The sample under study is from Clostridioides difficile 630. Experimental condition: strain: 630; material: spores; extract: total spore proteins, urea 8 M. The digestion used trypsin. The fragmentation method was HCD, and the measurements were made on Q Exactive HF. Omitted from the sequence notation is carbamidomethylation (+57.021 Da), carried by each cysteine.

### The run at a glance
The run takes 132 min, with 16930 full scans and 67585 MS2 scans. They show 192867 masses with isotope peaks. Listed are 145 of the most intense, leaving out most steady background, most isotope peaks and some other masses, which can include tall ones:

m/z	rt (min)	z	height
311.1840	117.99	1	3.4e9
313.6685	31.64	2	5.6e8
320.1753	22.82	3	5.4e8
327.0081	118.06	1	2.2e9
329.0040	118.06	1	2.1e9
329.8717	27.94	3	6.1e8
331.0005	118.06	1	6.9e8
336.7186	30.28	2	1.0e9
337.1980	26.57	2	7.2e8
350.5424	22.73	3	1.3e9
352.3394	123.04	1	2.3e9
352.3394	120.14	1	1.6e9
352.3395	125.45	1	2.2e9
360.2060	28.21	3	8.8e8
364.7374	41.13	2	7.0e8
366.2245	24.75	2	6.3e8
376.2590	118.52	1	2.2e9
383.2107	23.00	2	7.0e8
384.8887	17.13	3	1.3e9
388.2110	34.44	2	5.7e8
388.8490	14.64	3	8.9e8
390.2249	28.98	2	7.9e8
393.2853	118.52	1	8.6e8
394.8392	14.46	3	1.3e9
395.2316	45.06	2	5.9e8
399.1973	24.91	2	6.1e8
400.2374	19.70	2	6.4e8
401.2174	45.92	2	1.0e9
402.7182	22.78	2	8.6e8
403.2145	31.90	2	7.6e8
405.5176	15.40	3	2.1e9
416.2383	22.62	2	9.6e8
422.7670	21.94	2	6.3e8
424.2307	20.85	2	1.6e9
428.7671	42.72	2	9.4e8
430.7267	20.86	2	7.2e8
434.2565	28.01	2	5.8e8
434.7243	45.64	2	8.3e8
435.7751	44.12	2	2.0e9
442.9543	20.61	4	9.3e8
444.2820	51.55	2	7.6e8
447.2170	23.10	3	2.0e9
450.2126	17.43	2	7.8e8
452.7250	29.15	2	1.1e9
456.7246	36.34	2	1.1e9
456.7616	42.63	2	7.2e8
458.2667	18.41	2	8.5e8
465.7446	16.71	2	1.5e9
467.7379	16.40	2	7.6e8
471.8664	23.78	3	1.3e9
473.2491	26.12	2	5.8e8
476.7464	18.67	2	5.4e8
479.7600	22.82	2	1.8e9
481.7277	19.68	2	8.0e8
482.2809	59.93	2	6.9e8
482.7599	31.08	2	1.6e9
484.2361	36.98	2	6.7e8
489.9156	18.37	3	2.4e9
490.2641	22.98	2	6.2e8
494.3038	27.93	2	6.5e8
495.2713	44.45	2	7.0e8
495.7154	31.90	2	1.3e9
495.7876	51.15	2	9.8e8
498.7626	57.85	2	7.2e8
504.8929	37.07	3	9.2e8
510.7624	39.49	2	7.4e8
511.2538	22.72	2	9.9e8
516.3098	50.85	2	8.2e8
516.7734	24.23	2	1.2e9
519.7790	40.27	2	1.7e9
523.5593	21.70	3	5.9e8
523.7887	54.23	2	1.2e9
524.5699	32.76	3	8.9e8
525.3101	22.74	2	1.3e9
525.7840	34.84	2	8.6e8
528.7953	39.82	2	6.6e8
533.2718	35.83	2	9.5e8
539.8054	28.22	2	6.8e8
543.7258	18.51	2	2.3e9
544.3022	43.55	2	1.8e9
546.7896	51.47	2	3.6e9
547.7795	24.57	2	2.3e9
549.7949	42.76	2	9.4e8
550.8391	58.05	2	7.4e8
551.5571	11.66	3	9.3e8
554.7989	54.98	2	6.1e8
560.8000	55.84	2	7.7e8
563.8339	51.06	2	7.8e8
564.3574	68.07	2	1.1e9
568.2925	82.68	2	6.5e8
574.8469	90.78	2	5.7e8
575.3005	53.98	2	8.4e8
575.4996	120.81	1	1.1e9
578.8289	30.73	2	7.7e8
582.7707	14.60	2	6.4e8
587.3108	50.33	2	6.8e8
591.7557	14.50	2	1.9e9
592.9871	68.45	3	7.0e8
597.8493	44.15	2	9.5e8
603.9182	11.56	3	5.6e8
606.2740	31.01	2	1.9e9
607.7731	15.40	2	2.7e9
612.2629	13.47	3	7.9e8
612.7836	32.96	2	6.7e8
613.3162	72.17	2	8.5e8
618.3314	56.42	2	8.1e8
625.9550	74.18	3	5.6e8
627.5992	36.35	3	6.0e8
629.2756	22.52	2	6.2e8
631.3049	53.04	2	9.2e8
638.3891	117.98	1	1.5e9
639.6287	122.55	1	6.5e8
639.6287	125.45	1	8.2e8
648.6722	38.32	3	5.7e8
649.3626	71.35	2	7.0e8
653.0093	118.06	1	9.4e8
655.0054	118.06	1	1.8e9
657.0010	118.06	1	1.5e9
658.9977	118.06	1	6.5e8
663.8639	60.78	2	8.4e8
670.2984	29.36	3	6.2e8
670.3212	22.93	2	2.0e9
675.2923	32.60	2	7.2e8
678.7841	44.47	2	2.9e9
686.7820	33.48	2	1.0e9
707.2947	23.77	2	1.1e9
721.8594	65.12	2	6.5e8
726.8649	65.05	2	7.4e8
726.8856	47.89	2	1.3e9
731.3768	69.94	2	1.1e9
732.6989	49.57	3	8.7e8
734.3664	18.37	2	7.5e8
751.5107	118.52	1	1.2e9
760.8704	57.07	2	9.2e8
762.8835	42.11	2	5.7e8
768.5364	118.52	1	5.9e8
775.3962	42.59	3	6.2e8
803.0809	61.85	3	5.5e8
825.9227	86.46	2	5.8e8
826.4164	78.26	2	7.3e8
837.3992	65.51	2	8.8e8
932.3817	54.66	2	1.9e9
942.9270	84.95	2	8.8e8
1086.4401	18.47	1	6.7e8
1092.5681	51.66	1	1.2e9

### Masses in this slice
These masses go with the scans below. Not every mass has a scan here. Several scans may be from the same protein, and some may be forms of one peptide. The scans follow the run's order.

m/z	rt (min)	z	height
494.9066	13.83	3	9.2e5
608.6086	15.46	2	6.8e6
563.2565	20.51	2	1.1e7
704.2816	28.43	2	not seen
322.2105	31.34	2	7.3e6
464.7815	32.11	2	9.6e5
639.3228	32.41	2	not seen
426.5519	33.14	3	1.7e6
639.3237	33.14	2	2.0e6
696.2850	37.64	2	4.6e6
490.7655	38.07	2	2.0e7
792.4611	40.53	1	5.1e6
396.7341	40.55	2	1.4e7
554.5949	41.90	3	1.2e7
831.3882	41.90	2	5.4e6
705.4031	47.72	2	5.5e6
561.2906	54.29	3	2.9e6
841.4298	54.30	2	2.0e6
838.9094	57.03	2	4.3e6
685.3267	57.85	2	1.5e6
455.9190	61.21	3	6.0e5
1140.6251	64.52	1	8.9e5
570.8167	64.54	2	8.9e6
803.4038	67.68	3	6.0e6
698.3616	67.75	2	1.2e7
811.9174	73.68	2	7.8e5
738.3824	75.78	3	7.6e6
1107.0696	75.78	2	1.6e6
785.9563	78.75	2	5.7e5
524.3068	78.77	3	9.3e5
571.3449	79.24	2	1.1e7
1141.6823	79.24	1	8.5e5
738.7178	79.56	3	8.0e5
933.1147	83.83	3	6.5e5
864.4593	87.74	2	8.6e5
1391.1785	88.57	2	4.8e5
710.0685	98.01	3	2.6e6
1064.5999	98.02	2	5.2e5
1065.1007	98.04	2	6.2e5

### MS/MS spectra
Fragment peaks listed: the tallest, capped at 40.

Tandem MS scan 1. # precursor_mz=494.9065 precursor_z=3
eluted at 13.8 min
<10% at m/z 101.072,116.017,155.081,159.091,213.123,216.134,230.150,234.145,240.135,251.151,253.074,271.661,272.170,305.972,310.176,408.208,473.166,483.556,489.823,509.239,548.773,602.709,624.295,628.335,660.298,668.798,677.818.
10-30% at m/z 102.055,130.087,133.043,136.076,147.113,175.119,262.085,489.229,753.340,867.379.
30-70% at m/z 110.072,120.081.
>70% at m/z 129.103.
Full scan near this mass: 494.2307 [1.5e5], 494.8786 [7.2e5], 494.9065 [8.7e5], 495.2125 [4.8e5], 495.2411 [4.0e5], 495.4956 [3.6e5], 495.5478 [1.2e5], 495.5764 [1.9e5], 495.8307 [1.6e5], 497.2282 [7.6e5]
Top candidate: KEETKNEENFSK
Confidence: almost certain, 99%
Protein: Phosphoglycerate kinase (pgk, Q181T8)
Assignments:
| m/z | ion |
|---|---|
| 102.06 | imm E |
| 120.08 | imm F |
| 129.10 | y1-18 |
| 130.09 | y1-17 |
| 147.11 | y1 |
| 216.13 | y2-18 |
| 230.15 | a2 |
| 234.15 | y2 |
| 240.14 | b2-18 |
| 489.23 | precursor-17^3 |
| 548.77 | y9^2 |
| 624.30 | y5 |
| 660.30 | b11-17^2 |
| 668.80 | b11^2 |
| 677.82 | y11^2 |
| 753.34 | y6 |
| 867.38 | y7 |

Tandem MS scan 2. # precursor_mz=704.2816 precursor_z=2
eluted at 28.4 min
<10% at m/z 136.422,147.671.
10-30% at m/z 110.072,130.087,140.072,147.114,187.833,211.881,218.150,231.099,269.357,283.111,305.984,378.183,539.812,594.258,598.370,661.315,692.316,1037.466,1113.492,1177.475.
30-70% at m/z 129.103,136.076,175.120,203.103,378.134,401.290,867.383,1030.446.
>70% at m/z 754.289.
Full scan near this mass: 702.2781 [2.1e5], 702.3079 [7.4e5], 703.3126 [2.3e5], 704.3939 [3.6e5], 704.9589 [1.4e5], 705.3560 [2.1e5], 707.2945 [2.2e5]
Top candidate: TEM(ox)YLCSECAK
Confidence: almost certain, 99%
Protein: Activator of protein kinase McsB (mcsA, Q18CA7)
Assignments:
| m/z | ion |
|---|---|
| 129.10 | y1-18 |
| 130.09 | y1-17 |
| 136.08 | imm Y |
| 147.11 | y1 |
| 203.10 | a2 |
| 218.15 | y2 |
| 231.10 | b2 |
| 378.13 | b3 |
| 378.18 | y3 |
| 594.26 | y5 |
| 754.29 | y6 |
| 867.38 | y7 |
| 1030.45 | y8 |
| 1177.48 | y9 |

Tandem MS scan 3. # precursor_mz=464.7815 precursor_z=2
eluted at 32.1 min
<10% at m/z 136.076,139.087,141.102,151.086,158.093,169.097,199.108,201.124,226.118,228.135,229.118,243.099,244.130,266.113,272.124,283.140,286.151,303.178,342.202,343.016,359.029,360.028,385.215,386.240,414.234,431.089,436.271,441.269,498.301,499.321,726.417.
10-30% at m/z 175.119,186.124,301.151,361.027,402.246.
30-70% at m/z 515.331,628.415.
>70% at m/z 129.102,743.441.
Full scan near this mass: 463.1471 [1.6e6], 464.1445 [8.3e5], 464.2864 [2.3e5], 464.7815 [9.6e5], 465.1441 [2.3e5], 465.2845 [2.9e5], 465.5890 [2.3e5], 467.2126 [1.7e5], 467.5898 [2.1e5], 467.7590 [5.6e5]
Top candidate: DKGLNIIR
Confidence: about even, 60%
Protein: Penicillin-binding protein (inlJ, A0AB74QDR4), if the peptide is right
Assignments:
| m/z | ion |
|---|---|
| 158.09 | y1-17 |
| 175.12 | y1 |
| 199.11 | b4-17^2 |
| 226.12 | b2-18 |
| 244.13 | b2 |
| 283.14 | b3-18 |
| 301.15 | b3 |
| 386.24 | a4 |
| 414.23 | b4 |
| 498.30 | y4-17 |
| 515.33 | y4 |
| 628.42 | y5 |

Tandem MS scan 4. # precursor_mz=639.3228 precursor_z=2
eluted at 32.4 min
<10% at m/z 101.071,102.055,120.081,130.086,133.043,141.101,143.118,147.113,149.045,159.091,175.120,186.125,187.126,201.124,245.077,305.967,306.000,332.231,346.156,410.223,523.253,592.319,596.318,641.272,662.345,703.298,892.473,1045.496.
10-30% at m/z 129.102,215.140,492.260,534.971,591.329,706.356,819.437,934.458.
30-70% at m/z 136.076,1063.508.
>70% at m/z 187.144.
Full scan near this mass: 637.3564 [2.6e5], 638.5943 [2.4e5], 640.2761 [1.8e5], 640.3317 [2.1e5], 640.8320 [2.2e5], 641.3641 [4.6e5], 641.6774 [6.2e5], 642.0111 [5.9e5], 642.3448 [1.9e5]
Top candidate: TIEDIDVCGKK
Confidence: almost certain, 99%
Protein: Phosphoglycerate kinase (pgk, Q181T8)
Assignments:
| m/z | ion |
|---|---|
| 102.06 | imm E |
| 129.10 | y1-18 |
| 130.09 | y1-17 |
| 133.04 | imm C(cam) |
| 147.11 | y1 |
| 186.13 | internal GK |
| 187.14 | a2 |
| 215.14 | b2 |
| 245.08 | internal ED |
| 332.23 | y3 |
| 346.16 | internal CGK |
| 410.22 | y7^2 |
| 492.26 | y4 |
| 523.25 | y9-18^2 |
| 591.33 | y5 |
| 706.36 | y6 |
| 819.44 | y7 |
| 934.46 | y8 |
| 1045.50 | y9-18 |
| 1063.51 | y9 |

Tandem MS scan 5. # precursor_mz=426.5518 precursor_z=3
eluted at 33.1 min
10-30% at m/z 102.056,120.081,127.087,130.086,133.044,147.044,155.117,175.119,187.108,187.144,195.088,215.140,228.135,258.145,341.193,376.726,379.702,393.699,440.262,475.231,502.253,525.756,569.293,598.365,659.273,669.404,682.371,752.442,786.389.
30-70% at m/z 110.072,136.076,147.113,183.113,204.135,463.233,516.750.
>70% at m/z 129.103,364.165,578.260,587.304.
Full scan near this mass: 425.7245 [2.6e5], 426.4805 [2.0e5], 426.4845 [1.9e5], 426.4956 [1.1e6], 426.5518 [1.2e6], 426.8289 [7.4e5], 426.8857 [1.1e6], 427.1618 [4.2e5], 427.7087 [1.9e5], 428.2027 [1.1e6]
Top candidate: KTIEDIDVCGK
Confidence: almost certain, 99%
Protein: Phosphoglycerate kinase (pgk, Q181T8)
Assignments:
| m/z | ion |
|---|---|
| 102.06 | imm E |
| 129.10 | y1-18 |
| 130.09 | y1-17 |
| 133.04 | imm C(cam) |
| 147.11 | y1 |
| 187.11 | y2-17 |
| 187.14 | internal TI-28 |
| 204.14 | y2 |
| 215.14 | internal TI |
| 364.17 | y3 |
| 463.23 | y4 |
| 569.29 | b5-18 |
| 578.26 | y5 |
| 587.30 | b5 |
| 682.37 | b6-18 |

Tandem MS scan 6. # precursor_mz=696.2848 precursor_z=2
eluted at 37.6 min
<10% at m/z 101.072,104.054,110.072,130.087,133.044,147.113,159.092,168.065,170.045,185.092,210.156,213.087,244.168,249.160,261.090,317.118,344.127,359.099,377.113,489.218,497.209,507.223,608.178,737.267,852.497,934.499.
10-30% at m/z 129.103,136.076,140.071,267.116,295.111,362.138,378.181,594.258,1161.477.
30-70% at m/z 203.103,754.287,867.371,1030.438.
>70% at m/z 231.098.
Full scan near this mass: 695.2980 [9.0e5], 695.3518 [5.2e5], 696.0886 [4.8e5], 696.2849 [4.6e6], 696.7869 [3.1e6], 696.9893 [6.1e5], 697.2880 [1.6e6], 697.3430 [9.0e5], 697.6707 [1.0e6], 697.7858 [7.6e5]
Compared with scan 2, the neutral mass is about 15.99 Da lighter. Shared peaks include that scan's b2, y1, y3, y5, y6, y7 and y8. Shifted by that mass: that scan's b3 to 362.14, y9 to 1161.48.
Top candidate: TEMYLCSECAK
Confidence: almost certain, 99%
Protein: Activator of protein kinase McsB (mcsA, Q18CA7)
Assignments:
| m/z | ion |
|---|---|
| 104.05 | imm M |
| 129.10 | y1-18 |
| 130.09 | y1-17 |
| 133.04 | imm C(cam) |
| 136.08 | imm Y |
| 147.11 | y1 |
| 203.10 | a2 |
| 213.09 | b2-18 |
| 231.10 | b2 |
| 261.09 | internal EM |
| 267.12 | internal MY-28 |
| 295.11 | internal MY |
| 344.13 | b3-18 |
| 362.14 | b3 |
| 377.11 | internal CSE |
| 378.18 | y3 |
| 489.22 | y4-18 |
| 507.22 | y4 |
| 594.26 | y5 |
| 737.27 | y6-17 |
| 754.29 | y6 |
| 867.37 | y7 |
| 1030.44 | y8 |
| 1161.48 | y9 |

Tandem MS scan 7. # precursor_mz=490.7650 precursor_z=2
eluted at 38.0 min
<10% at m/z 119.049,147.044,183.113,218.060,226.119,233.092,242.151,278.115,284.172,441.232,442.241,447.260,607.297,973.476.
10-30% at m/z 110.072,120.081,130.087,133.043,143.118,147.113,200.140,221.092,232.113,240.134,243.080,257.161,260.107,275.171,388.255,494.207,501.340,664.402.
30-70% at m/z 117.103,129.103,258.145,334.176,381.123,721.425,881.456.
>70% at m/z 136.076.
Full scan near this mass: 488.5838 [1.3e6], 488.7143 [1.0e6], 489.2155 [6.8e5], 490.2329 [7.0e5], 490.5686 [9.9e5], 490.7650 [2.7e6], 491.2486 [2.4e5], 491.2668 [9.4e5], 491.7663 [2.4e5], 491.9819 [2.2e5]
Top candidate: VCGYLIQK
Confidence: almost certain, 99%
Protein: Phosphoglycerate kinase (pgk, Q181T8)
Assignments:
| m/z | ion |
|---|---|
| 129.10 | y1-18 |
| 130.09 | y1-17 |
| 133.04 | imm C(cam) |
| 136.08 | imm Y |
| 147.11 | y1 |
| 218.06 | internal CG |
| 221.09 | internal GY |
| 232.11 | a2 |
| 242.15 | internal IQ |
| 257.16 | y2-18 |
| 258.15 | y2-17 |
| 260.11 | b2 |
| 275.17 | y2 |
| 334.18 | internal GYL |
| 381.12 | internal CGY |
| 388.26 | y3 |
| 441.23 | y7^2 |
| 447.26 | internal GYLI |
| 494.21 | internal CGYL |
| 501.34 | y4 |
| 664.40 | y5 |
| 721.43 | y6 |
| 881.46 | y7 |

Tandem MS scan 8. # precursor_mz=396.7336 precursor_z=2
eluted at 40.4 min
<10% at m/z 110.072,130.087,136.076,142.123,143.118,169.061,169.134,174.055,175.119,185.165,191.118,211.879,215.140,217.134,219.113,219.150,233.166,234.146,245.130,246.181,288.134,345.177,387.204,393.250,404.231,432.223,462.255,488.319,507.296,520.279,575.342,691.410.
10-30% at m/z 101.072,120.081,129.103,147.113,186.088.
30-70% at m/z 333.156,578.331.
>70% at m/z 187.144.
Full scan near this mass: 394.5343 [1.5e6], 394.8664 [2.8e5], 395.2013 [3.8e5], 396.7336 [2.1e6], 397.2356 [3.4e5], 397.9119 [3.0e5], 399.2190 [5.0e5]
Top candidate: TIANFVK
Confidence: almost certain, 99%
Protein: Phosphoglycerate kinase (pgk, Q181T8)
Assignments:
| m/z | ion |
|---|---|
| 120.08 | imm F |
| 129.10 | y1-18 |
| 130.09 | y1-17 |
| 147.11 | y1 |
| 186.09 | internal AN |
| 187.14 | a2 |
| 215.14 | b2 |
| 246.18 | y2 |
| 333.16 | internal ANF |
| 393.25 | y3 |
| 432.22 | internal ANFV |
| 507.30 | y4 |
| 578.33 | y5 |
| 691.41 | y6 |

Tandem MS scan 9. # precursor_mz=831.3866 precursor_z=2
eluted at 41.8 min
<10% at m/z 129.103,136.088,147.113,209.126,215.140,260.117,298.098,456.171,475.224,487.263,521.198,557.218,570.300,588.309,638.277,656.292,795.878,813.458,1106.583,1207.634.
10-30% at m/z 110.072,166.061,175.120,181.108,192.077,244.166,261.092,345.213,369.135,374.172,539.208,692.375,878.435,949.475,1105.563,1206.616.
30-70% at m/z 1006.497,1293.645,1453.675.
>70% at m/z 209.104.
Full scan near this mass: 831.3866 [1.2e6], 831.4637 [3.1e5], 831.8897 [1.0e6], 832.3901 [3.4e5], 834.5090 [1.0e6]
Top candidate: AHCSTVGAGEFLQER
Confidence: almost certain, 99%
Protein: Phosphoglycerate kinase (pgk, Q181T8)
Assignments:
| m/z | ion |
|---|---|
| 110.07 | imm H |
| 175.12 | y1 |
| 181.11 | a2 |
| 209.10 | b2 |
| 298.10 | internal HC |
| 369.14 | b3 |
| 456.17 | b4 |
| 539.21 | b5-18 |
| 557.22 | b5 |
| 638.28 | b6-18 |
| 656.29 | b6 |
| 692.38 | y5 |
| 795.88 | y14^2 |
| 878.44 | y7 |
| 949.48 | y8 |
| 1006.50 | y9 |
| 1105.56 | y10 |
| 1206.62 | y11 |
| 1293.65 | y12 |
| 1453.68 | y13 |

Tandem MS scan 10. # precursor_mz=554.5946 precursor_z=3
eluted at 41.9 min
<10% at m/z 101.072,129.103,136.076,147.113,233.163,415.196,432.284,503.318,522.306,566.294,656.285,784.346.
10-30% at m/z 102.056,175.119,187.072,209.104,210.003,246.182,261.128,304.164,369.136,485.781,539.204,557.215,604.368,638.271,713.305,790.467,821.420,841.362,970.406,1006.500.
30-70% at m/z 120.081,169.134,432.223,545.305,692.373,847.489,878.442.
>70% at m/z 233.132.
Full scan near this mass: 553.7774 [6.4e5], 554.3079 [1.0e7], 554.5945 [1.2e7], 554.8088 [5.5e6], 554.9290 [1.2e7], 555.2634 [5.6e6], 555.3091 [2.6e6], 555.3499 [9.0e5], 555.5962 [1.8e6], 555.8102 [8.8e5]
Same neutral mass as scan 9, in a different charge state and at about the same time. Recurring here: scan 9's b2, b3, b5, b6, y1, y5, y7 and y9.
Top candidate: AHCSTVGAGEFLQER
Confidence: almost certain, 99%
Protein: Phosphoglycerate kinase (pgk, Q181T8)
Assignments:
| m/z | ion |
|---|---|
| 101.07 | imm Q |
| 102.06 | imm E |
| 120.08 | imm F |
| 175.12 | y1 |
| 187.07 | internal GE |
| 209.10 | b2 |
| 304.16 | y2 |
| 369.14 | b3 |
| 415.20 | y3-17 |
| 432.22 | y3 |
| 539.20 | b5-18 |
| 545.31 | y4 |
| 557.22 | b5 |
| 638.27 | b6-18 |
| 656.29 | b6 |
| 692.37 | y5 |
| 713.31 | b7 |
| 784.35 | b8 |
| 821.42 | y6 |
| 841.36 | b9 |
| 878.44 | y7 |
| 970.41 | b10 |
| 1006.50 | y9 |
Likely also present: M(ox)IGSVTASVVK, charge 2, m/z 554.31; its peaks: y1 147.11, y2 246.18, b2 261.13, y4 432.28, y5 503.32, y6 604.37, y8 790.47, y9 847.49

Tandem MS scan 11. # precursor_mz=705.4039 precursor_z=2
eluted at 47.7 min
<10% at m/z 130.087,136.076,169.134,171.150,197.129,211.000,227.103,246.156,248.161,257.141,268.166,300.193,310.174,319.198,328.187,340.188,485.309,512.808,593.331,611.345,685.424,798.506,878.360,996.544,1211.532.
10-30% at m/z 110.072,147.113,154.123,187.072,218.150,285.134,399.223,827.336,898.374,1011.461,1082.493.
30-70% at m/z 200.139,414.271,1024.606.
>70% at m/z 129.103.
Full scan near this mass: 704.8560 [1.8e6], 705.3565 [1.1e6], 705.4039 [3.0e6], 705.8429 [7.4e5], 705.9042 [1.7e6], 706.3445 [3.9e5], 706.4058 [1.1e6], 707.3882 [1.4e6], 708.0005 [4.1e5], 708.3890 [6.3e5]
Top candidate: GEAKPELSLAPVAK
Confidence: almost certain, 99%
Protein: Phosphoglycerate kinase (pgk, Q181T8)
Assignments:
| m/z | ion |
|---|---|
| 129.10 | y1-18 |
| 130.09 | y1-17 |
| 147.11 | y1 |
| 187.07 | b2 |
| 200.14 | y2-18 |
| 218.15 | y2 |
| 268.17 | internal APV |
| 300.19 | y3-17 |
| 340.19 | internal PEL |
| 414.27 | y4 |
| 485.31 | y5 |
| 512.81 | y10^2 |
| 611.35 | internal PELSLA |
| 685.42 | y7 |
| 798.51 | y8 |
| 996.54 | b10 |
| 1024.61 | y10 |

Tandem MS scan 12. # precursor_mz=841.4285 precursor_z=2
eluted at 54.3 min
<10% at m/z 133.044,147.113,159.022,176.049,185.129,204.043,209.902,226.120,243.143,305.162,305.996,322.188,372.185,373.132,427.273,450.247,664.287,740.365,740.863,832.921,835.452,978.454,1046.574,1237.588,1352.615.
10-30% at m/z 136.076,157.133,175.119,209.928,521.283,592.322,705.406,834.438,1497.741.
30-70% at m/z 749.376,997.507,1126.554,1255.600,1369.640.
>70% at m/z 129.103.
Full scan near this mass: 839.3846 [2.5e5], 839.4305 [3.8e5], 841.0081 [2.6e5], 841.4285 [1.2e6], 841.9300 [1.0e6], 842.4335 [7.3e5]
Top candidate: AIKNEEYELAAQFR
Confidence: almost certain, 99%
Protein: Activator of protein kinase McsB (mcsA, Q18CA7)
Assignments:
| m/z | ion |
|---|---|
| 136.08 | imm Y |
| 157.13 | a2 |
| 175.12 | y1 |
| 185.13 | b2 |
| 305.16 | y2-17 |
| 322.19 | y2 |
| 450.25 | y3 |
| 521.28 | y4 |
| 592.32 | y5 |
| 705.41 | y6 |
| 740.37 | y12-18^2 |
| 740.86 | y12-17^2 |
| 749.38 | y12^2 |
| 832.92 | precursor-17^2 |
| 997.51 | y8 |
| 1126.55 | y9 |
| 1237.59 | y10-18 |
| 1255.60 | y10 |
| 1352.62 | y11-17 |
| 1369.64 | y11 |
| 1497.74 | y12 |

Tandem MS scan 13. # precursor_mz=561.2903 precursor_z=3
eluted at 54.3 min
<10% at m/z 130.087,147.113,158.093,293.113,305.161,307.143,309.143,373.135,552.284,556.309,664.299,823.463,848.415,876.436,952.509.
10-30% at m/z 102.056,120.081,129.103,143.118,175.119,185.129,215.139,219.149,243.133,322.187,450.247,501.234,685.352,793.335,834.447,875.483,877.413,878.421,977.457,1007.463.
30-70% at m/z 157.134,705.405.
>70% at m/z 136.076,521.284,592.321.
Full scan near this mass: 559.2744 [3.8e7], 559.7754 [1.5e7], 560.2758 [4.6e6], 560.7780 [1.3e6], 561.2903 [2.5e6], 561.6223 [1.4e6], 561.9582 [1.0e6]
The same neutral mass as scan 12, at another charge and at about the same time. Shared peaks include that scan's b2, y1, y2, y3, y4, y5 and y6.
Top candidate: AIKNEEYELAAQFR
Confidence: almost certain, 99%
Protein: Activator of protein kinase McsB (mcsA, Q18CA7)
Assignments:
| m/z | ion |
|---|---|
| 102.06 | imm E |
| 120.08 | imm F |
| 136.08 | imm Y |
| 157.13 | a2 |
| 158.09 | y1-17 |
| 175.12 | y1 |
| 185.13 | b2 |
| 215.14 | internal EL-28 |
| 243.13 | internal EL |
| 293.11 | internal EY |
| 305.16 | y2-17 |
| 322.19 | y2 |
| 373.14 | internal NEE |
| 450.25 | y3 |
| 501.23 | internal KNEE |
| 521.28 | y4 |
| 556.31 | b5 |
| 592.32 | y5 |
| 685.35 | b6 |
| 705.41 | y6 |
| 834.45 | y7 |
| 848.42 | b7 |
| 977.46 | b8 |

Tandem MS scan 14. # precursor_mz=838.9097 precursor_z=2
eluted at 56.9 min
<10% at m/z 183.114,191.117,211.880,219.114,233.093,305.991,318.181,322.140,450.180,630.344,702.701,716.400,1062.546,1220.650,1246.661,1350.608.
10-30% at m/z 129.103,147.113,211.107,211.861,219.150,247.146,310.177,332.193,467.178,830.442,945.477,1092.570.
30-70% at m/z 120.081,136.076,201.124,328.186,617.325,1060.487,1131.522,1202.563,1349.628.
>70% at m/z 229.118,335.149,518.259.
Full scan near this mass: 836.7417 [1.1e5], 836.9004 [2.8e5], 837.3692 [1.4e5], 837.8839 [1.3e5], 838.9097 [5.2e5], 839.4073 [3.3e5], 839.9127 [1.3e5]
Top candidate: EVVFAADDNVVGENAK
Confidence: almost certain, 99%
Protein: Phosphoglycerate kinase (pgk, Q181T8)
Assignments:
| m/z | ion |
|---|---|
| 120.08 | imm F |
| 129.10 | y1-18 |
| 147.11 | y1 |
| 191.12 | internal FA-28 |
| 201.12 | a2 |
| 211.11 | b2-18 |
| 219.11 | internal FA |
| 219.15 | internal VF-28 |
| 229.12 | b2 |
| 247.15 | internal VF |
| 310.18 | b3-18 |
| 318.18 | internal VFA |
| 328.19 | b3 |
| 332.19 | y3 |
| 518.26 | y5 |
| 617.33 | b6 |
| 716.40 | y7 |
| 830.44 | y8 |
| 945.48 | y9 |
| 1060.49 | b10 |
| 1131.52 | y11 |
| 1202.56 | y12 |
| 1349.63 | y13 |

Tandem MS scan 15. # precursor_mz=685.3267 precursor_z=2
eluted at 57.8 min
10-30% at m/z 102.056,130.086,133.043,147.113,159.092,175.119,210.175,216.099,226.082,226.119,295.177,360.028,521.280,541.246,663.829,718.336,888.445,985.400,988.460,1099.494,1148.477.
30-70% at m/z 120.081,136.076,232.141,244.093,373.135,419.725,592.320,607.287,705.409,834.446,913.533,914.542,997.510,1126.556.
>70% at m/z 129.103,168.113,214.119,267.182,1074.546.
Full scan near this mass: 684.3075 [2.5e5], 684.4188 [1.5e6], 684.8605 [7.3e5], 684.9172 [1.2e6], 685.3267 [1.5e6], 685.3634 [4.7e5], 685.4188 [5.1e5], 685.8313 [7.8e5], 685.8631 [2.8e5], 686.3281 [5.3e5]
Against scan 12, the neutral mass is about 312.20 Da lighter. Shared peaks include scan 12's y1, y4, y5, y6, y8 and y9.
Top candidate: NEEYELAAQFR
Confidence: highly likely, 90%
Protein: Activator of protein kinase McsB (mcsA, Q18CA7)
Assignments:
| m/z | ion |
|---|---|
| 102.06 | imm E |
| 120.08 | imm F |
| 136.08 | imm Y |
| 175.12 | y1 |
| 216.10 | a2 |
| 226.08 | b2-18 |
| 244.09 | b2 |
| 373.14 | b3 |
| 521.28 | y4 |
| 592.32 | y5 |
| 705.41 | y6 |
| 834.45 | y7 |
| 997.51 | y8 |
| 1126.56 | y9 |

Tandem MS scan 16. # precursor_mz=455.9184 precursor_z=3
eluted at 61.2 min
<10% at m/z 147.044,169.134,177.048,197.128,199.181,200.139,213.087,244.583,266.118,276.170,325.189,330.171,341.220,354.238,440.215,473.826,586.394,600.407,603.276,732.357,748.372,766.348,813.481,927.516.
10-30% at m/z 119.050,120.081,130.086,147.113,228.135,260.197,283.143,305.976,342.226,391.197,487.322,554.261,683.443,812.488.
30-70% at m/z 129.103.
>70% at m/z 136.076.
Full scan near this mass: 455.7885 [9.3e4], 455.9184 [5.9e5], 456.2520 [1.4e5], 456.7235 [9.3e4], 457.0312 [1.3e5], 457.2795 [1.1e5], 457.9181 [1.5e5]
Top candidate: YFKDPDINILK
Confidence: highly likely, 95%
Protein: N-acetylglucosamine-6-phosphate deacetylase (CD630_34530, Q180V0)
Assignments:
| m/z | ion |
|---|---|
| 120.08 | imm F |
| 129.10 | y1-18 |
| 130.09 | y1-17 |
| 136.08 | imm Y |
| 147.11 | y1 |
| 200.14 | internal IN-28 |
| 213.09 | internal DP |
| 228.14 | internal IN |
| 260.20 | y2 |
| 276.17 | internal FK |
| 283.14 | a2 |
| 341.22 | internal INI |
| 391.20 | internal FKD |
| 440.22 | b7^2 |
| 487.32 | y4 |
| 554.26 | b4 |
| 600.41 | y5 |
| 766.35 | b6 |
| 812.49 | y7 |
| 927.52 | y8 |

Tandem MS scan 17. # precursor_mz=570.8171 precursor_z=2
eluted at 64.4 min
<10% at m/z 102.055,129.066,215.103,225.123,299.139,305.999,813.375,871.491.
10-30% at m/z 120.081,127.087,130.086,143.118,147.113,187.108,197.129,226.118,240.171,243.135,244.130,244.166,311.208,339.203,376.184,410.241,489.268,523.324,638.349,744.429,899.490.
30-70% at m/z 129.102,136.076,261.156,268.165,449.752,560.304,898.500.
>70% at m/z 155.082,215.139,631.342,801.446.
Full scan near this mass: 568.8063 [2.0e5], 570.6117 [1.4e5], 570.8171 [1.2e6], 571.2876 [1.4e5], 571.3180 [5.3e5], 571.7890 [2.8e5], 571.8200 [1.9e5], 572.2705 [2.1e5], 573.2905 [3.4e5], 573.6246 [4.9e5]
Top candidate: ELPGIAALDNK
Confidence: almost certain, 99%
Protein: Phosphoglycerate kinase (pgk, Q181T8)
Assignments:
| m/z | ion |
|---|---|
| 102.06 | a1 |
| 127.09 | internal PG-28 |
| 129.10 | y1-18 |
| 130.09 | y1-17 |
| 147.11 | y1 |
| 155.08 | internal PG |
| 215.14 | a2 |
| 225.12 | b2-18 |
| 243.14 | b2 |
| 244.13 | y2-17 |
| 261.16 | y2 |
| 268.17 | internal LPG |
| 339.20 | internal PGIA |
| 376.18 | y3 |
| 410.24 | internal PGIAA |
| 449.75 | y9^2 |
| 489.27 | y4 |
| 523.32 | internal PGIAAL |
| 560.30 | y5 |
| 631.34 | y6 |
| 744.43 | y7 |
| 801.45 | y8 |
| 898.50 | y9 |

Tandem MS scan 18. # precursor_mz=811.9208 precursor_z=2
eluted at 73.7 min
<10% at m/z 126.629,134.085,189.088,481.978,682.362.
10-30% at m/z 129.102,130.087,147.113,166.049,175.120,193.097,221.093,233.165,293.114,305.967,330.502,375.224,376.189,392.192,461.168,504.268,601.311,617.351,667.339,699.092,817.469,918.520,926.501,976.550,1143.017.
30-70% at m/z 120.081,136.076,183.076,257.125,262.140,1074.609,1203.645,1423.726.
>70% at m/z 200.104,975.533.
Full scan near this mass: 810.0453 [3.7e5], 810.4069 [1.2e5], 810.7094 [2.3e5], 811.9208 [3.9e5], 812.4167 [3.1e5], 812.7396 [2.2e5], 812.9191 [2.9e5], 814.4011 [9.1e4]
Top candidate: AQGYEVGTSLLEIDK
Confidence: almost certain, 99%
Protein: Phosphoglycerate kinase (pgk, Q181T8)
Assignments:
| m/z | ion |
|---|---|
| 129.10 | y1-18 |
| 130.09 | y1-17 |
| 136.08 | imm Y |
| 147.11 | y1 |
| 183.08 | b2-17 |
| 189.09 | internal TS |
| 193.10 | internal GY-28 |
| 200.10 | b2 |
| 221.09 | internal GY |
| 257.13 | b3 |
| 262.14 | y2 |
| 293.11 | internal YE |
| 375.22 | y3 |
| 504.27 | y4 |
| 617.35 | y5 |
| 817.47 | y7 |
| 918.52 | y8 |
| 975.53 | y9 |
| 1074.61 | y10 |
| 1203.65 | y11 |
| 1423.73 | y13 |

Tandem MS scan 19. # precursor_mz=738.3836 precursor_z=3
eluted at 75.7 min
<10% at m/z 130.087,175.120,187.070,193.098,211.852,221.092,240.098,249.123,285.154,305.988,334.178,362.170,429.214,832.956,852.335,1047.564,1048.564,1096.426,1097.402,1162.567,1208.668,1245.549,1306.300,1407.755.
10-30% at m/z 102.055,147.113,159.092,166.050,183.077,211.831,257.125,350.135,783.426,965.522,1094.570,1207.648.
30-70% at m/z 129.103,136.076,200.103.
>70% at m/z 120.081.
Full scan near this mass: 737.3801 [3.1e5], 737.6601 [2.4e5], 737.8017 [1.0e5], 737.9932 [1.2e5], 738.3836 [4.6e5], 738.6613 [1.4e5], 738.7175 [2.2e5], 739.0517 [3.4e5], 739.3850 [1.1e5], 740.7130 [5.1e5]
Against scan 18, this peptide measures about 590.30 Da heavier. The peaks in common include that scan's b2, b3 and y1. Shifted by that mass: scan 18's y3 to 965.52 (y8 here), y4 to 1094.57 (y9 here), y5 to 1207.65 (y10 here), y7 to 1407.76 (y12 here).
Top candidate: AQGYEVGTSLLEIDKVEYAK
Confidence: highly likely, 90%
Protein: Phosphoglycerate kinase (pgk, Q181T8)
Assignments:
| m/z | ion |
|---|---|
| 102.06 | imm E |
| 129.10 | y1-18 |
| 130.09 | y1-17 |
| 136.08 | imm Y |
| 147.11 | y1 |
| 183.08 | b2-17 |
| 200.10 | b2 |
| 240.10 | b3-17 |
| 257.13 | b3 |
| 350.14 | internal GYE |
| 783.43 | y14^2 |
| 832.96 | y15^2 |
| 965.52 | y8 |
| 1094.57 | y9 |
| 1207.65 | y10 |
| 1407.76 | y12 |

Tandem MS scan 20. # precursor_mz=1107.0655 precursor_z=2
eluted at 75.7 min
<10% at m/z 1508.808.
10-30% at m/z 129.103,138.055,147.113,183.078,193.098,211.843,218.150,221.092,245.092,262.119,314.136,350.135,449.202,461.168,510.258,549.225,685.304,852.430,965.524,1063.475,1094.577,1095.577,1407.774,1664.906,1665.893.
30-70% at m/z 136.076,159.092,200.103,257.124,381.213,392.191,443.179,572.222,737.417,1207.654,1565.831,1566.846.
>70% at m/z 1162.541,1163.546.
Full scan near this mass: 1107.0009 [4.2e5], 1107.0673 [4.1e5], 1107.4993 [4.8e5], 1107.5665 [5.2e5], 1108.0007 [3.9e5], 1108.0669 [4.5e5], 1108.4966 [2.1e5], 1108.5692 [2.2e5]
The same neutral mass as scan 19, at another charge and at about the same time. The peaks in common include scan 19's b2, b3, y1, y8, y9, y10 and y12.
Top candidate: AQGYEVGTSLLEIDKVEYAK
Confidence: almost certain, 99%
Protein: Phosphoglycerate kinase (pgk, Q181T8)
Assignments:
| m/z | ion |
|---|---|
| 129.10 | y1-18 |
| 136.08 | imm Y |
| 147.11 | y1 |
| 183.08 | b2-17 |
| 200.10 | b2 |
| 218.15 | y2 |
| 257.12 | b3 |
| 350.14 | internal GYE |
| 381.21 | y3 |
| 449.20 | internal GYEV |
| 510.26 | y4 |
| 549.23 | b5 |
| 737.42 | y6 |
| 852.43 | y7 |
| 965.52 | y8 |
| 1094.58 | y9 |
| 1207.65 | y10 |
| 1407.77 | y12 |
| 1508.81 | y13 |
| 1565.83 | y14 |
| 1566.85 | y14 M+1 |
| 1664.91 | y15 |

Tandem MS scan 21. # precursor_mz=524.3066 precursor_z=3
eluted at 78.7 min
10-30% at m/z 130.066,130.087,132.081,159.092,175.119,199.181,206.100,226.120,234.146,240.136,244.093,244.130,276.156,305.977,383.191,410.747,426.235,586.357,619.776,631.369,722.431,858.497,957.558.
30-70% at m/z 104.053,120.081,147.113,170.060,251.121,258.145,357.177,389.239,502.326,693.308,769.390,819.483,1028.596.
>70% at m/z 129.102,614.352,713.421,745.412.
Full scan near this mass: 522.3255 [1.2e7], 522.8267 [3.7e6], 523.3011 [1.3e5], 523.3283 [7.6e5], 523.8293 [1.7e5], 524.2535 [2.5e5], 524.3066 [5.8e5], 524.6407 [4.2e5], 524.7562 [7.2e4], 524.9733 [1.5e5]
Top candidate: VSDKLAVINELLEK
Confidence: almost certain, 99%
Protein: Phosphoglycerate kinase (pgk, Q181T8)
Assignments:
| m/z | ion |
|---|---|
| 129.10 | y1-18 |
| 130.07 | y2-17^2 |
| 130.09 | y1-17 |
| 147.11 | y1 |
| 244.09 | internal NE |
| 244.13 | internal DK |
| 258.15 | y2-18 |
| 276.16 | y2 |
| 357.18 | internal INE |
| 389.24 | y3 |
| 502.33 | y4 |
| 586.36 | a6 |
| 614.35 | b6 |
| 631.37 | y5 |
| 713.42 | b7 |
| 745.41 | y6 |
| 858.50 | y7 |
| 957.56 | y8 |
| 1028.60 | y9 |

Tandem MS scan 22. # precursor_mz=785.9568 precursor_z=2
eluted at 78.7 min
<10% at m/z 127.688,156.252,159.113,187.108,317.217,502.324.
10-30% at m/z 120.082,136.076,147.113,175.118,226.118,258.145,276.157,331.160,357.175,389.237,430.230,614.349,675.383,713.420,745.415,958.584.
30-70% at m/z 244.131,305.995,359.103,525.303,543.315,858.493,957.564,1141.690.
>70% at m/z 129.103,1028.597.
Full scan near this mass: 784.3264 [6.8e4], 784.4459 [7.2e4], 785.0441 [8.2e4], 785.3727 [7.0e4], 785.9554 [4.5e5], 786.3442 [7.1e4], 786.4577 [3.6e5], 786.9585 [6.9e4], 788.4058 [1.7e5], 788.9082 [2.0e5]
Same neutral mass as scan 21, at another charge and at about the same time. Recurring here: scan 21's y1, y2, y3, y4, y6, y7, y8 and y9.
Top candidate: VSDKLAVINELLEK
Confidence: almost certain, 99%
Protein: Phosphoglycerate kinase (pgk, Q181T8)
Assignments:
| m/z | ion |
|---|---|
| 129.10 | y1-18 |
| 147.11 | y1 |
| 159.11 | a2 |
| 187.11 | b2 |
| 244.13 | internal DK |
| 258.15 | y2-18 |
| 276.16 | y2 |
| 331.16 | internal SDK |
| 357.18 | internal INE |
| 389.24 | y3 |
| 430.23 | b4 |
| 502.32 | y4 |
| 525.30 | b5-18 |
| 543.32 | b5 |
| 614.35 | b6 |
| 713.42 | b7 |
| 745.42 | y6 |
| 858.49 | y7 |
| 957.56 | y8 |
| 1028.60 | y9 |
| 1141.69 | y10 |

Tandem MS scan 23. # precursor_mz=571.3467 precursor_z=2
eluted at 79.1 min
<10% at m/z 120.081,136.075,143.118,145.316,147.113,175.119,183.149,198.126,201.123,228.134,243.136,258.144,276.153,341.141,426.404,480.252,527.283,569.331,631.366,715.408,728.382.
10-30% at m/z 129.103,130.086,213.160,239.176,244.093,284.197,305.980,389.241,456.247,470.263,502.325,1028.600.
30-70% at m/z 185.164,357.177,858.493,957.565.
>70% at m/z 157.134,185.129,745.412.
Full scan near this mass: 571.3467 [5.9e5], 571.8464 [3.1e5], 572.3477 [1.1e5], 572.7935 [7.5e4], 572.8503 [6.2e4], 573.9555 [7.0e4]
Compared with scan 21, the neutral mass is about 429.22 Da lighter. Shared peaks include that scan's y2, y3, y4, y5, y6, y7, y8 and y9. Shifted by that mass: scan 21's b6 to 185.13 (b2 here), b7 to 284.20 (b3 here).
Top candidate: LAVINELLEK
Confidence: almost certain, 99%
Protein: Phosphoglycerate kinase (pgk, Q181T8)
Assignments:
| m/z | ion |
|---|---|
| 129.10 | y1-18 |
| 130.09 | y1-17 |
| 147.11 | y1 |
| 157.13 | a2 |
| 185.13 | b2 |
| 185.16 | internal VI-28 |
| 213.16 | internal VI |
| 228.13 | internal IN |
| 243.14 | internal EL |
| 244.09 | internal NE |
| 258.14 | y2-18 |
| 276.15 | y2 |
| 284.20 | b3 |
| 357.18 | internal INE |
| 389.24 | y3 |
| 456.25 | internal VINE |
| 470.26 | internal INEL |
| 502.33 | y4 |
| 631.37 | y5 |
| 728.38 | y6-17 |
| 745.41 | y6 |
| 858.49 | y7 |
| 957.57 | y8 |
| 1028.60 | y9 |

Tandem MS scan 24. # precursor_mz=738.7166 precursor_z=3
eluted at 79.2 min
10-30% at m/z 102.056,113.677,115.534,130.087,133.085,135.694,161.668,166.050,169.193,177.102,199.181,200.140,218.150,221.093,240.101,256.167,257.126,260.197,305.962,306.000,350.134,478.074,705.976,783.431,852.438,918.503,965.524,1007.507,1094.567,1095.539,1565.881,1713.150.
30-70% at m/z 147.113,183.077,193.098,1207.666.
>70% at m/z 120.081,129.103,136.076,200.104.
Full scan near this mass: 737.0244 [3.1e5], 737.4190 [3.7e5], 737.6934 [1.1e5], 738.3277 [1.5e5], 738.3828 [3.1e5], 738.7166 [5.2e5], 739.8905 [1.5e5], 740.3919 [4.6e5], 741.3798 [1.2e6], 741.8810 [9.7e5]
Top candidate: AQGYEVGTSLLEIDKVEYAK isolated at M+1
Confidence: highly likely, 90%
Protein: Phosphoglycerate kinase (pgk, Q181T8)
Assignments:
| m/z | ion |
|---|---|
| 102.06 | imm E |
| 129.10 | y1-18 |
| 130.09 | y1-17 |
| 136.08 | imm Y |
| 147.11 | y1 |
| 183.08 | b2-17 |
| 193.10 | internal GY-28 |
| 200.10 | b2 |
| 200.14 | y2-18 |
| 218.15 | y2 |
| 221.09 | internal GY |
| 240.10 | b3-17 |
| 257.13 | b3 |
| 350.13 | internal GYE |
| 783.43 | y14^2 |
| 852.44 | y7 |
| 965.52 | y8 |
| 1007.51 | y18^2 |
| 1094.57 | y9 |
| 1207.67 | y10 |

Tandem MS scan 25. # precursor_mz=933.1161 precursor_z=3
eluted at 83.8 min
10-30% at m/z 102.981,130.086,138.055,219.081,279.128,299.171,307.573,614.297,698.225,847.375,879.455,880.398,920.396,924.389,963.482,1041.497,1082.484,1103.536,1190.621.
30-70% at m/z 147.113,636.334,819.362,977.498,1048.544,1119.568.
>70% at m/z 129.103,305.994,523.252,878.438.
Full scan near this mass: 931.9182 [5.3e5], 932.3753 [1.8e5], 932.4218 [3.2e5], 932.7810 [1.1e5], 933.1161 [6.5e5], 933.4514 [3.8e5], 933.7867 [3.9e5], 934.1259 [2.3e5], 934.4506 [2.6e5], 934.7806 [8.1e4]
Top candidate: AM(ox)AELTDATTVIGGGDSAAAVNQLGFGDK isolated at M+1
Confidence: highly likely, 90%
Protein: Phosphoglycerate kinase (pgk, Q181T8)
Assignments:
| m/z | ion |
|---|---|
| 129.10 | y1-18 |
| 130.09 | y1-17 |
| 147.11 | y1 |
| 219.08 | b2 |
| 299.17 | internal QLG |
| 523.25 | y5 |
| 636.33 | y6 |
| 819.36 | b8 |
| 878.44 | y8 |
| 879.46 | y19-18^2 |
| 920.40 | b9 |
| 977.50 | y9 |
| 1048.54 | y10 |
| 1119.57 | y11 |
| 1190.62 | y12 |

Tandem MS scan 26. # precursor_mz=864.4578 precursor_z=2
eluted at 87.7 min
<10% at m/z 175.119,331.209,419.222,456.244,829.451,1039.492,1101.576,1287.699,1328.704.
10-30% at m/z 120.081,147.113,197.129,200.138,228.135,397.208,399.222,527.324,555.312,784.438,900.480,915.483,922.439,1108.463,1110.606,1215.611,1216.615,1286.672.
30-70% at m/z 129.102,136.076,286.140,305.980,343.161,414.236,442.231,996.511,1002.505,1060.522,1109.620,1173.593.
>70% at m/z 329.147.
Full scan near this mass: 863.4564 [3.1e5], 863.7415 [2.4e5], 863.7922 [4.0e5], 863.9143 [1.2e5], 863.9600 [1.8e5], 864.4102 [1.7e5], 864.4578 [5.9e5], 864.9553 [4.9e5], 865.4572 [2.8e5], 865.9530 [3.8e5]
Top candidate: VDNLIIGGGM(ox)AYTFLK
Confidence: highly likely, 90%
Protein: Phosphoglycerate kinase (pgk, Q181T8)
Assignments:
| m/z | ion |
|---|---|
| 120.08 | imm F |
| 129.10 | y1-18 |
| 136.08 | imm Y |
| 147.11 | y1 |
| 228.14 | internal IGG |
| 329.15 | b3 |
| 343.16 | internal DNL |
| 414.24 | a4 |
| 442.23 | b4 |
| 456.24 | internal DNLI |
| 555.31 | b5 |
| 996.51 | y10-64 |
| 1060.52 | y10 |
| 1173.59 | y11 |
| 1286.67 | y12 |

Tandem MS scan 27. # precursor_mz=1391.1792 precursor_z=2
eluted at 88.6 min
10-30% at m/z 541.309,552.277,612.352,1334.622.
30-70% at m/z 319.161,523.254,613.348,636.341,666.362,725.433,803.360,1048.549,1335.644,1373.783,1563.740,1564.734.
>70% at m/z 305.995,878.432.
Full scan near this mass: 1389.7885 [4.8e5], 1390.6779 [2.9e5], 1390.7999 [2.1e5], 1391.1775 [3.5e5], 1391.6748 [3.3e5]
Top candidate: AMAELTDATTVIGGGDSAAAVNQLGFGDK isolated at M+1
Confidence: highly likely, 90%
Protein: Phosphoglycerate kinase (pgk, Q181T8)
Assignments:
| m/z | ion |
|---|---|
| 319.16 | y3 |
| 523.25 | y5 |
| 636.34 | y6 |
| 803.36 | b8 |
| 878.43 | y8 |
| 1048.55 | y10 |
| 1563.74 | y17 |
| 1564.73 | y17 M+1 |

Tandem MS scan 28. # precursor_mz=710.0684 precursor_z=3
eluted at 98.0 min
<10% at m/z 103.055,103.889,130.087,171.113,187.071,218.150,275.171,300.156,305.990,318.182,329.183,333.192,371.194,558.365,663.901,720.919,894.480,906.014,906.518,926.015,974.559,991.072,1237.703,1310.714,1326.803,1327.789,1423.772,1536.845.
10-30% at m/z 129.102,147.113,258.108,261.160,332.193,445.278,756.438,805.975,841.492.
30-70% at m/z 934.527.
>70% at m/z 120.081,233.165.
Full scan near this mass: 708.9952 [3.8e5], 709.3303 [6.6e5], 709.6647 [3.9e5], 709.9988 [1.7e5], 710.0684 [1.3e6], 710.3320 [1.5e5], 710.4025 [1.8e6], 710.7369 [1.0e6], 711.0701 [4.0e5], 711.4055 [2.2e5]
Top candidate: FLGEAVANPVRPFTAILGGAK
Confidence: almost certain, 99%
Protein: Phosphoglycerate kinase (pgk, Q181T8)
Assignments:
| m/z | ion |
|---|---|
| 120.08 | imm F |
| 129.10 | y1-18 |
| 130.09 | y1-17 |
| 147.11 | y1 |
| 171.11 | internal LG |
| 187.07 | internal GE |
| 218.15 | y2 |
| 233.17 | a2 |
| 258.11 | internal GEA |
| 261.16 | b2 |
| 275.17 | y3 |
| 300.16 | internal LGE |
| 318.18 | b3 |
| 332.19 | y4 |
| 371.19 | internal LGEA |
| 445.28 | y5 |
| 558.37 | y6 |
| 663.90 | y13^2 |
| 720.92 | y14^2 |
| 756.44 | y15^2 |
| 805.98 | y16^2 |
| 841.49 | y17^2 |
| 906.01 | y18^2 |
| 906.52 | y18^2 M+1 |
| 926.02 | y19-17^2 |
| 934.53 | y19^2 |
| 974.56 | y10 |
| 991.07 | y20^2 |
| 1326.80 | y13 |

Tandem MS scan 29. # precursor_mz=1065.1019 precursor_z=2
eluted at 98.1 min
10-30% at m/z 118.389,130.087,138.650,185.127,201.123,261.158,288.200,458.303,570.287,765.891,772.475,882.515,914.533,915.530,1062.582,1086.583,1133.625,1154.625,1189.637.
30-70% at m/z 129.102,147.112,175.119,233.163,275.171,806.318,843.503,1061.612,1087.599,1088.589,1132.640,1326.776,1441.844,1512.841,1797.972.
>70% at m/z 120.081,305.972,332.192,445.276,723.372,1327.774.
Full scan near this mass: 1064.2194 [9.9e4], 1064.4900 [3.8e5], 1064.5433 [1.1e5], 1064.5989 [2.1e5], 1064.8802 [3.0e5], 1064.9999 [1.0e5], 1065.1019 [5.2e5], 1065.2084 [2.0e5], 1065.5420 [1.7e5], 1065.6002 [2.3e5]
Top candidate: FLGEAVANPVRPFTAILGGAK isolated at M+1
Confidence: highly likely, 90%
Protein: Phosphoglycerate kinase (pgk, Q181T8)
Assignments:
| m/z | ion |
|---|---|
| 120.08 | imm F |
| 129.10 | y1-18 |
| 130.09 | y1-17 |
| 147.11 | y1 |
| 201.12 | y2-17 |
| 233.16 | a2 |
| 261.16 | b2 |
| 275.17 | y3 |
| 332.19 | y4 |
| 445.28 | y5 |
| 1154.63 | b11 |
| 1326.78 | y13 |
| 1327.77 | y13 M+1 |

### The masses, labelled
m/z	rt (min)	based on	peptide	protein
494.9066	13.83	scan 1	KEETKNEENFSK	pgk
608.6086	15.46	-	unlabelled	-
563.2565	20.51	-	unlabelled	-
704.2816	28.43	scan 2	TEM(ox)YLCSECAK	mcsA
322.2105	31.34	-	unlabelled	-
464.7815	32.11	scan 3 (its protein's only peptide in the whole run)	DKGLNIIR (uncertain)	inlJ, if the peptide is right (rests on one peptide)
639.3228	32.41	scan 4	TIEDIDVCGKK	pgk
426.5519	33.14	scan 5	KTIEDIDVCGK	pgk
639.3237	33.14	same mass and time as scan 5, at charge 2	KTIEDIDVCGK	pgk
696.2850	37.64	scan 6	TEMYLCSECAK	mcsA
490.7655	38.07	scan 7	VCGYLIQK	pgk
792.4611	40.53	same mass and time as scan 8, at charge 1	TIANFVK	pgk
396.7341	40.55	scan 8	TIANFVK	pgk
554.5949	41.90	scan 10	AHCSTVGAGEFLQER	pgk
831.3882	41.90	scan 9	AHCSTVGAGEFLQER	pgk
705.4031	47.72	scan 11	GEAKPELSLAPVAK	pgk
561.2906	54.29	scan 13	AIKNEEYELAAQFR	mcsA
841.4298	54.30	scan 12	AIKNEEYELAAQFR	mcsA
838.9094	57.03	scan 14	EVVFAADDNVVGENAK	pgk
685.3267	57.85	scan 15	NEEYELAAQFR	mcsA
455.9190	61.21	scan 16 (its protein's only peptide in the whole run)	YFKDPDINILK	N-acetylglucosamine-6-phosphate deacetylase (Q180V0) (rests on one peptide)
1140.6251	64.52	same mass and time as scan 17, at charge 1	ELPGIAALDNK	pgk
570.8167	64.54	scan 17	ELPGIAALDNK	pgk
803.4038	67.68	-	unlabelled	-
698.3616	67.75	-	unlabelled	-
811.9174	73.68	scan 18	AQGYEVGTSLLEIDK	pgk
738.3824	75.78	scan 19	AQGYEVGTSLLEIDKVEYAK	pgk
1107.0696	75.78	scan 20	AQGYEVGTSLLEIDKVEYAK	pgk
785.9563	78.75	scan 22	VSDKLAVINELLEK	pgk
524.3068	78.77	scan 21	VSDKLAVINELLEK	pgk
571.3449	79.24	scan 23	LAVINELLEK	pgk
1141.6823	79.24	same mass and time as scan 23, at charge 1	LAVINELLEK	pgk
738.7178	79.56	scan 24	AQGYEVGTSLLEIDKVEYAK isolated at M+1	pgk
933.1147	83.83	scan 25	AM(ox)AELTDATTVIGGGDSAAAVNQLGFGDK isolated at M+1	pgk
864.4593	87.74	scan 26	VDNLIIGGGM(ox)AYTFLK	pgk
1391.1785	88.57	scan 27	AMAELTDATTVIGGGDSAAAVNQLGFGDK isolated at M+1	pgk
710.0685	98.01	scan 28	FLGEAVANPVRPFTAILGGAK	pgk
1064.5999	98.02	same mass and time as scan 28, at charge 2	FLGEAVANPVRPFTAILGGAK	pgk
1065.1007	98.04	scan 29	FLGEAVANPVRPFTAILGGAK isolated at M+1	pgk

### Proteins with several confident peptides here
- Scans 1, 4, 5, 7, 8, 9, 10, 11, 14, 17, 18, 19, 20, 21, 22, 23, 24, 25, 26, 27, 28 and 29: 16 peptides of Phosphoglycerate kinase (pgk, Q181T8). These scans cover residues 7-18, 68-81, 90-105, 126-137, 157-179, 183-253, 305-311, 343-371 and 390-400 of its 400 residues.
- Scans 2, 6, 12, 13 and 15: 3 peptides of Activator of protein kinase McsB (mcsA, Q18CA7). These scans cover residues 24-34 and 140-153 of its 164 residues.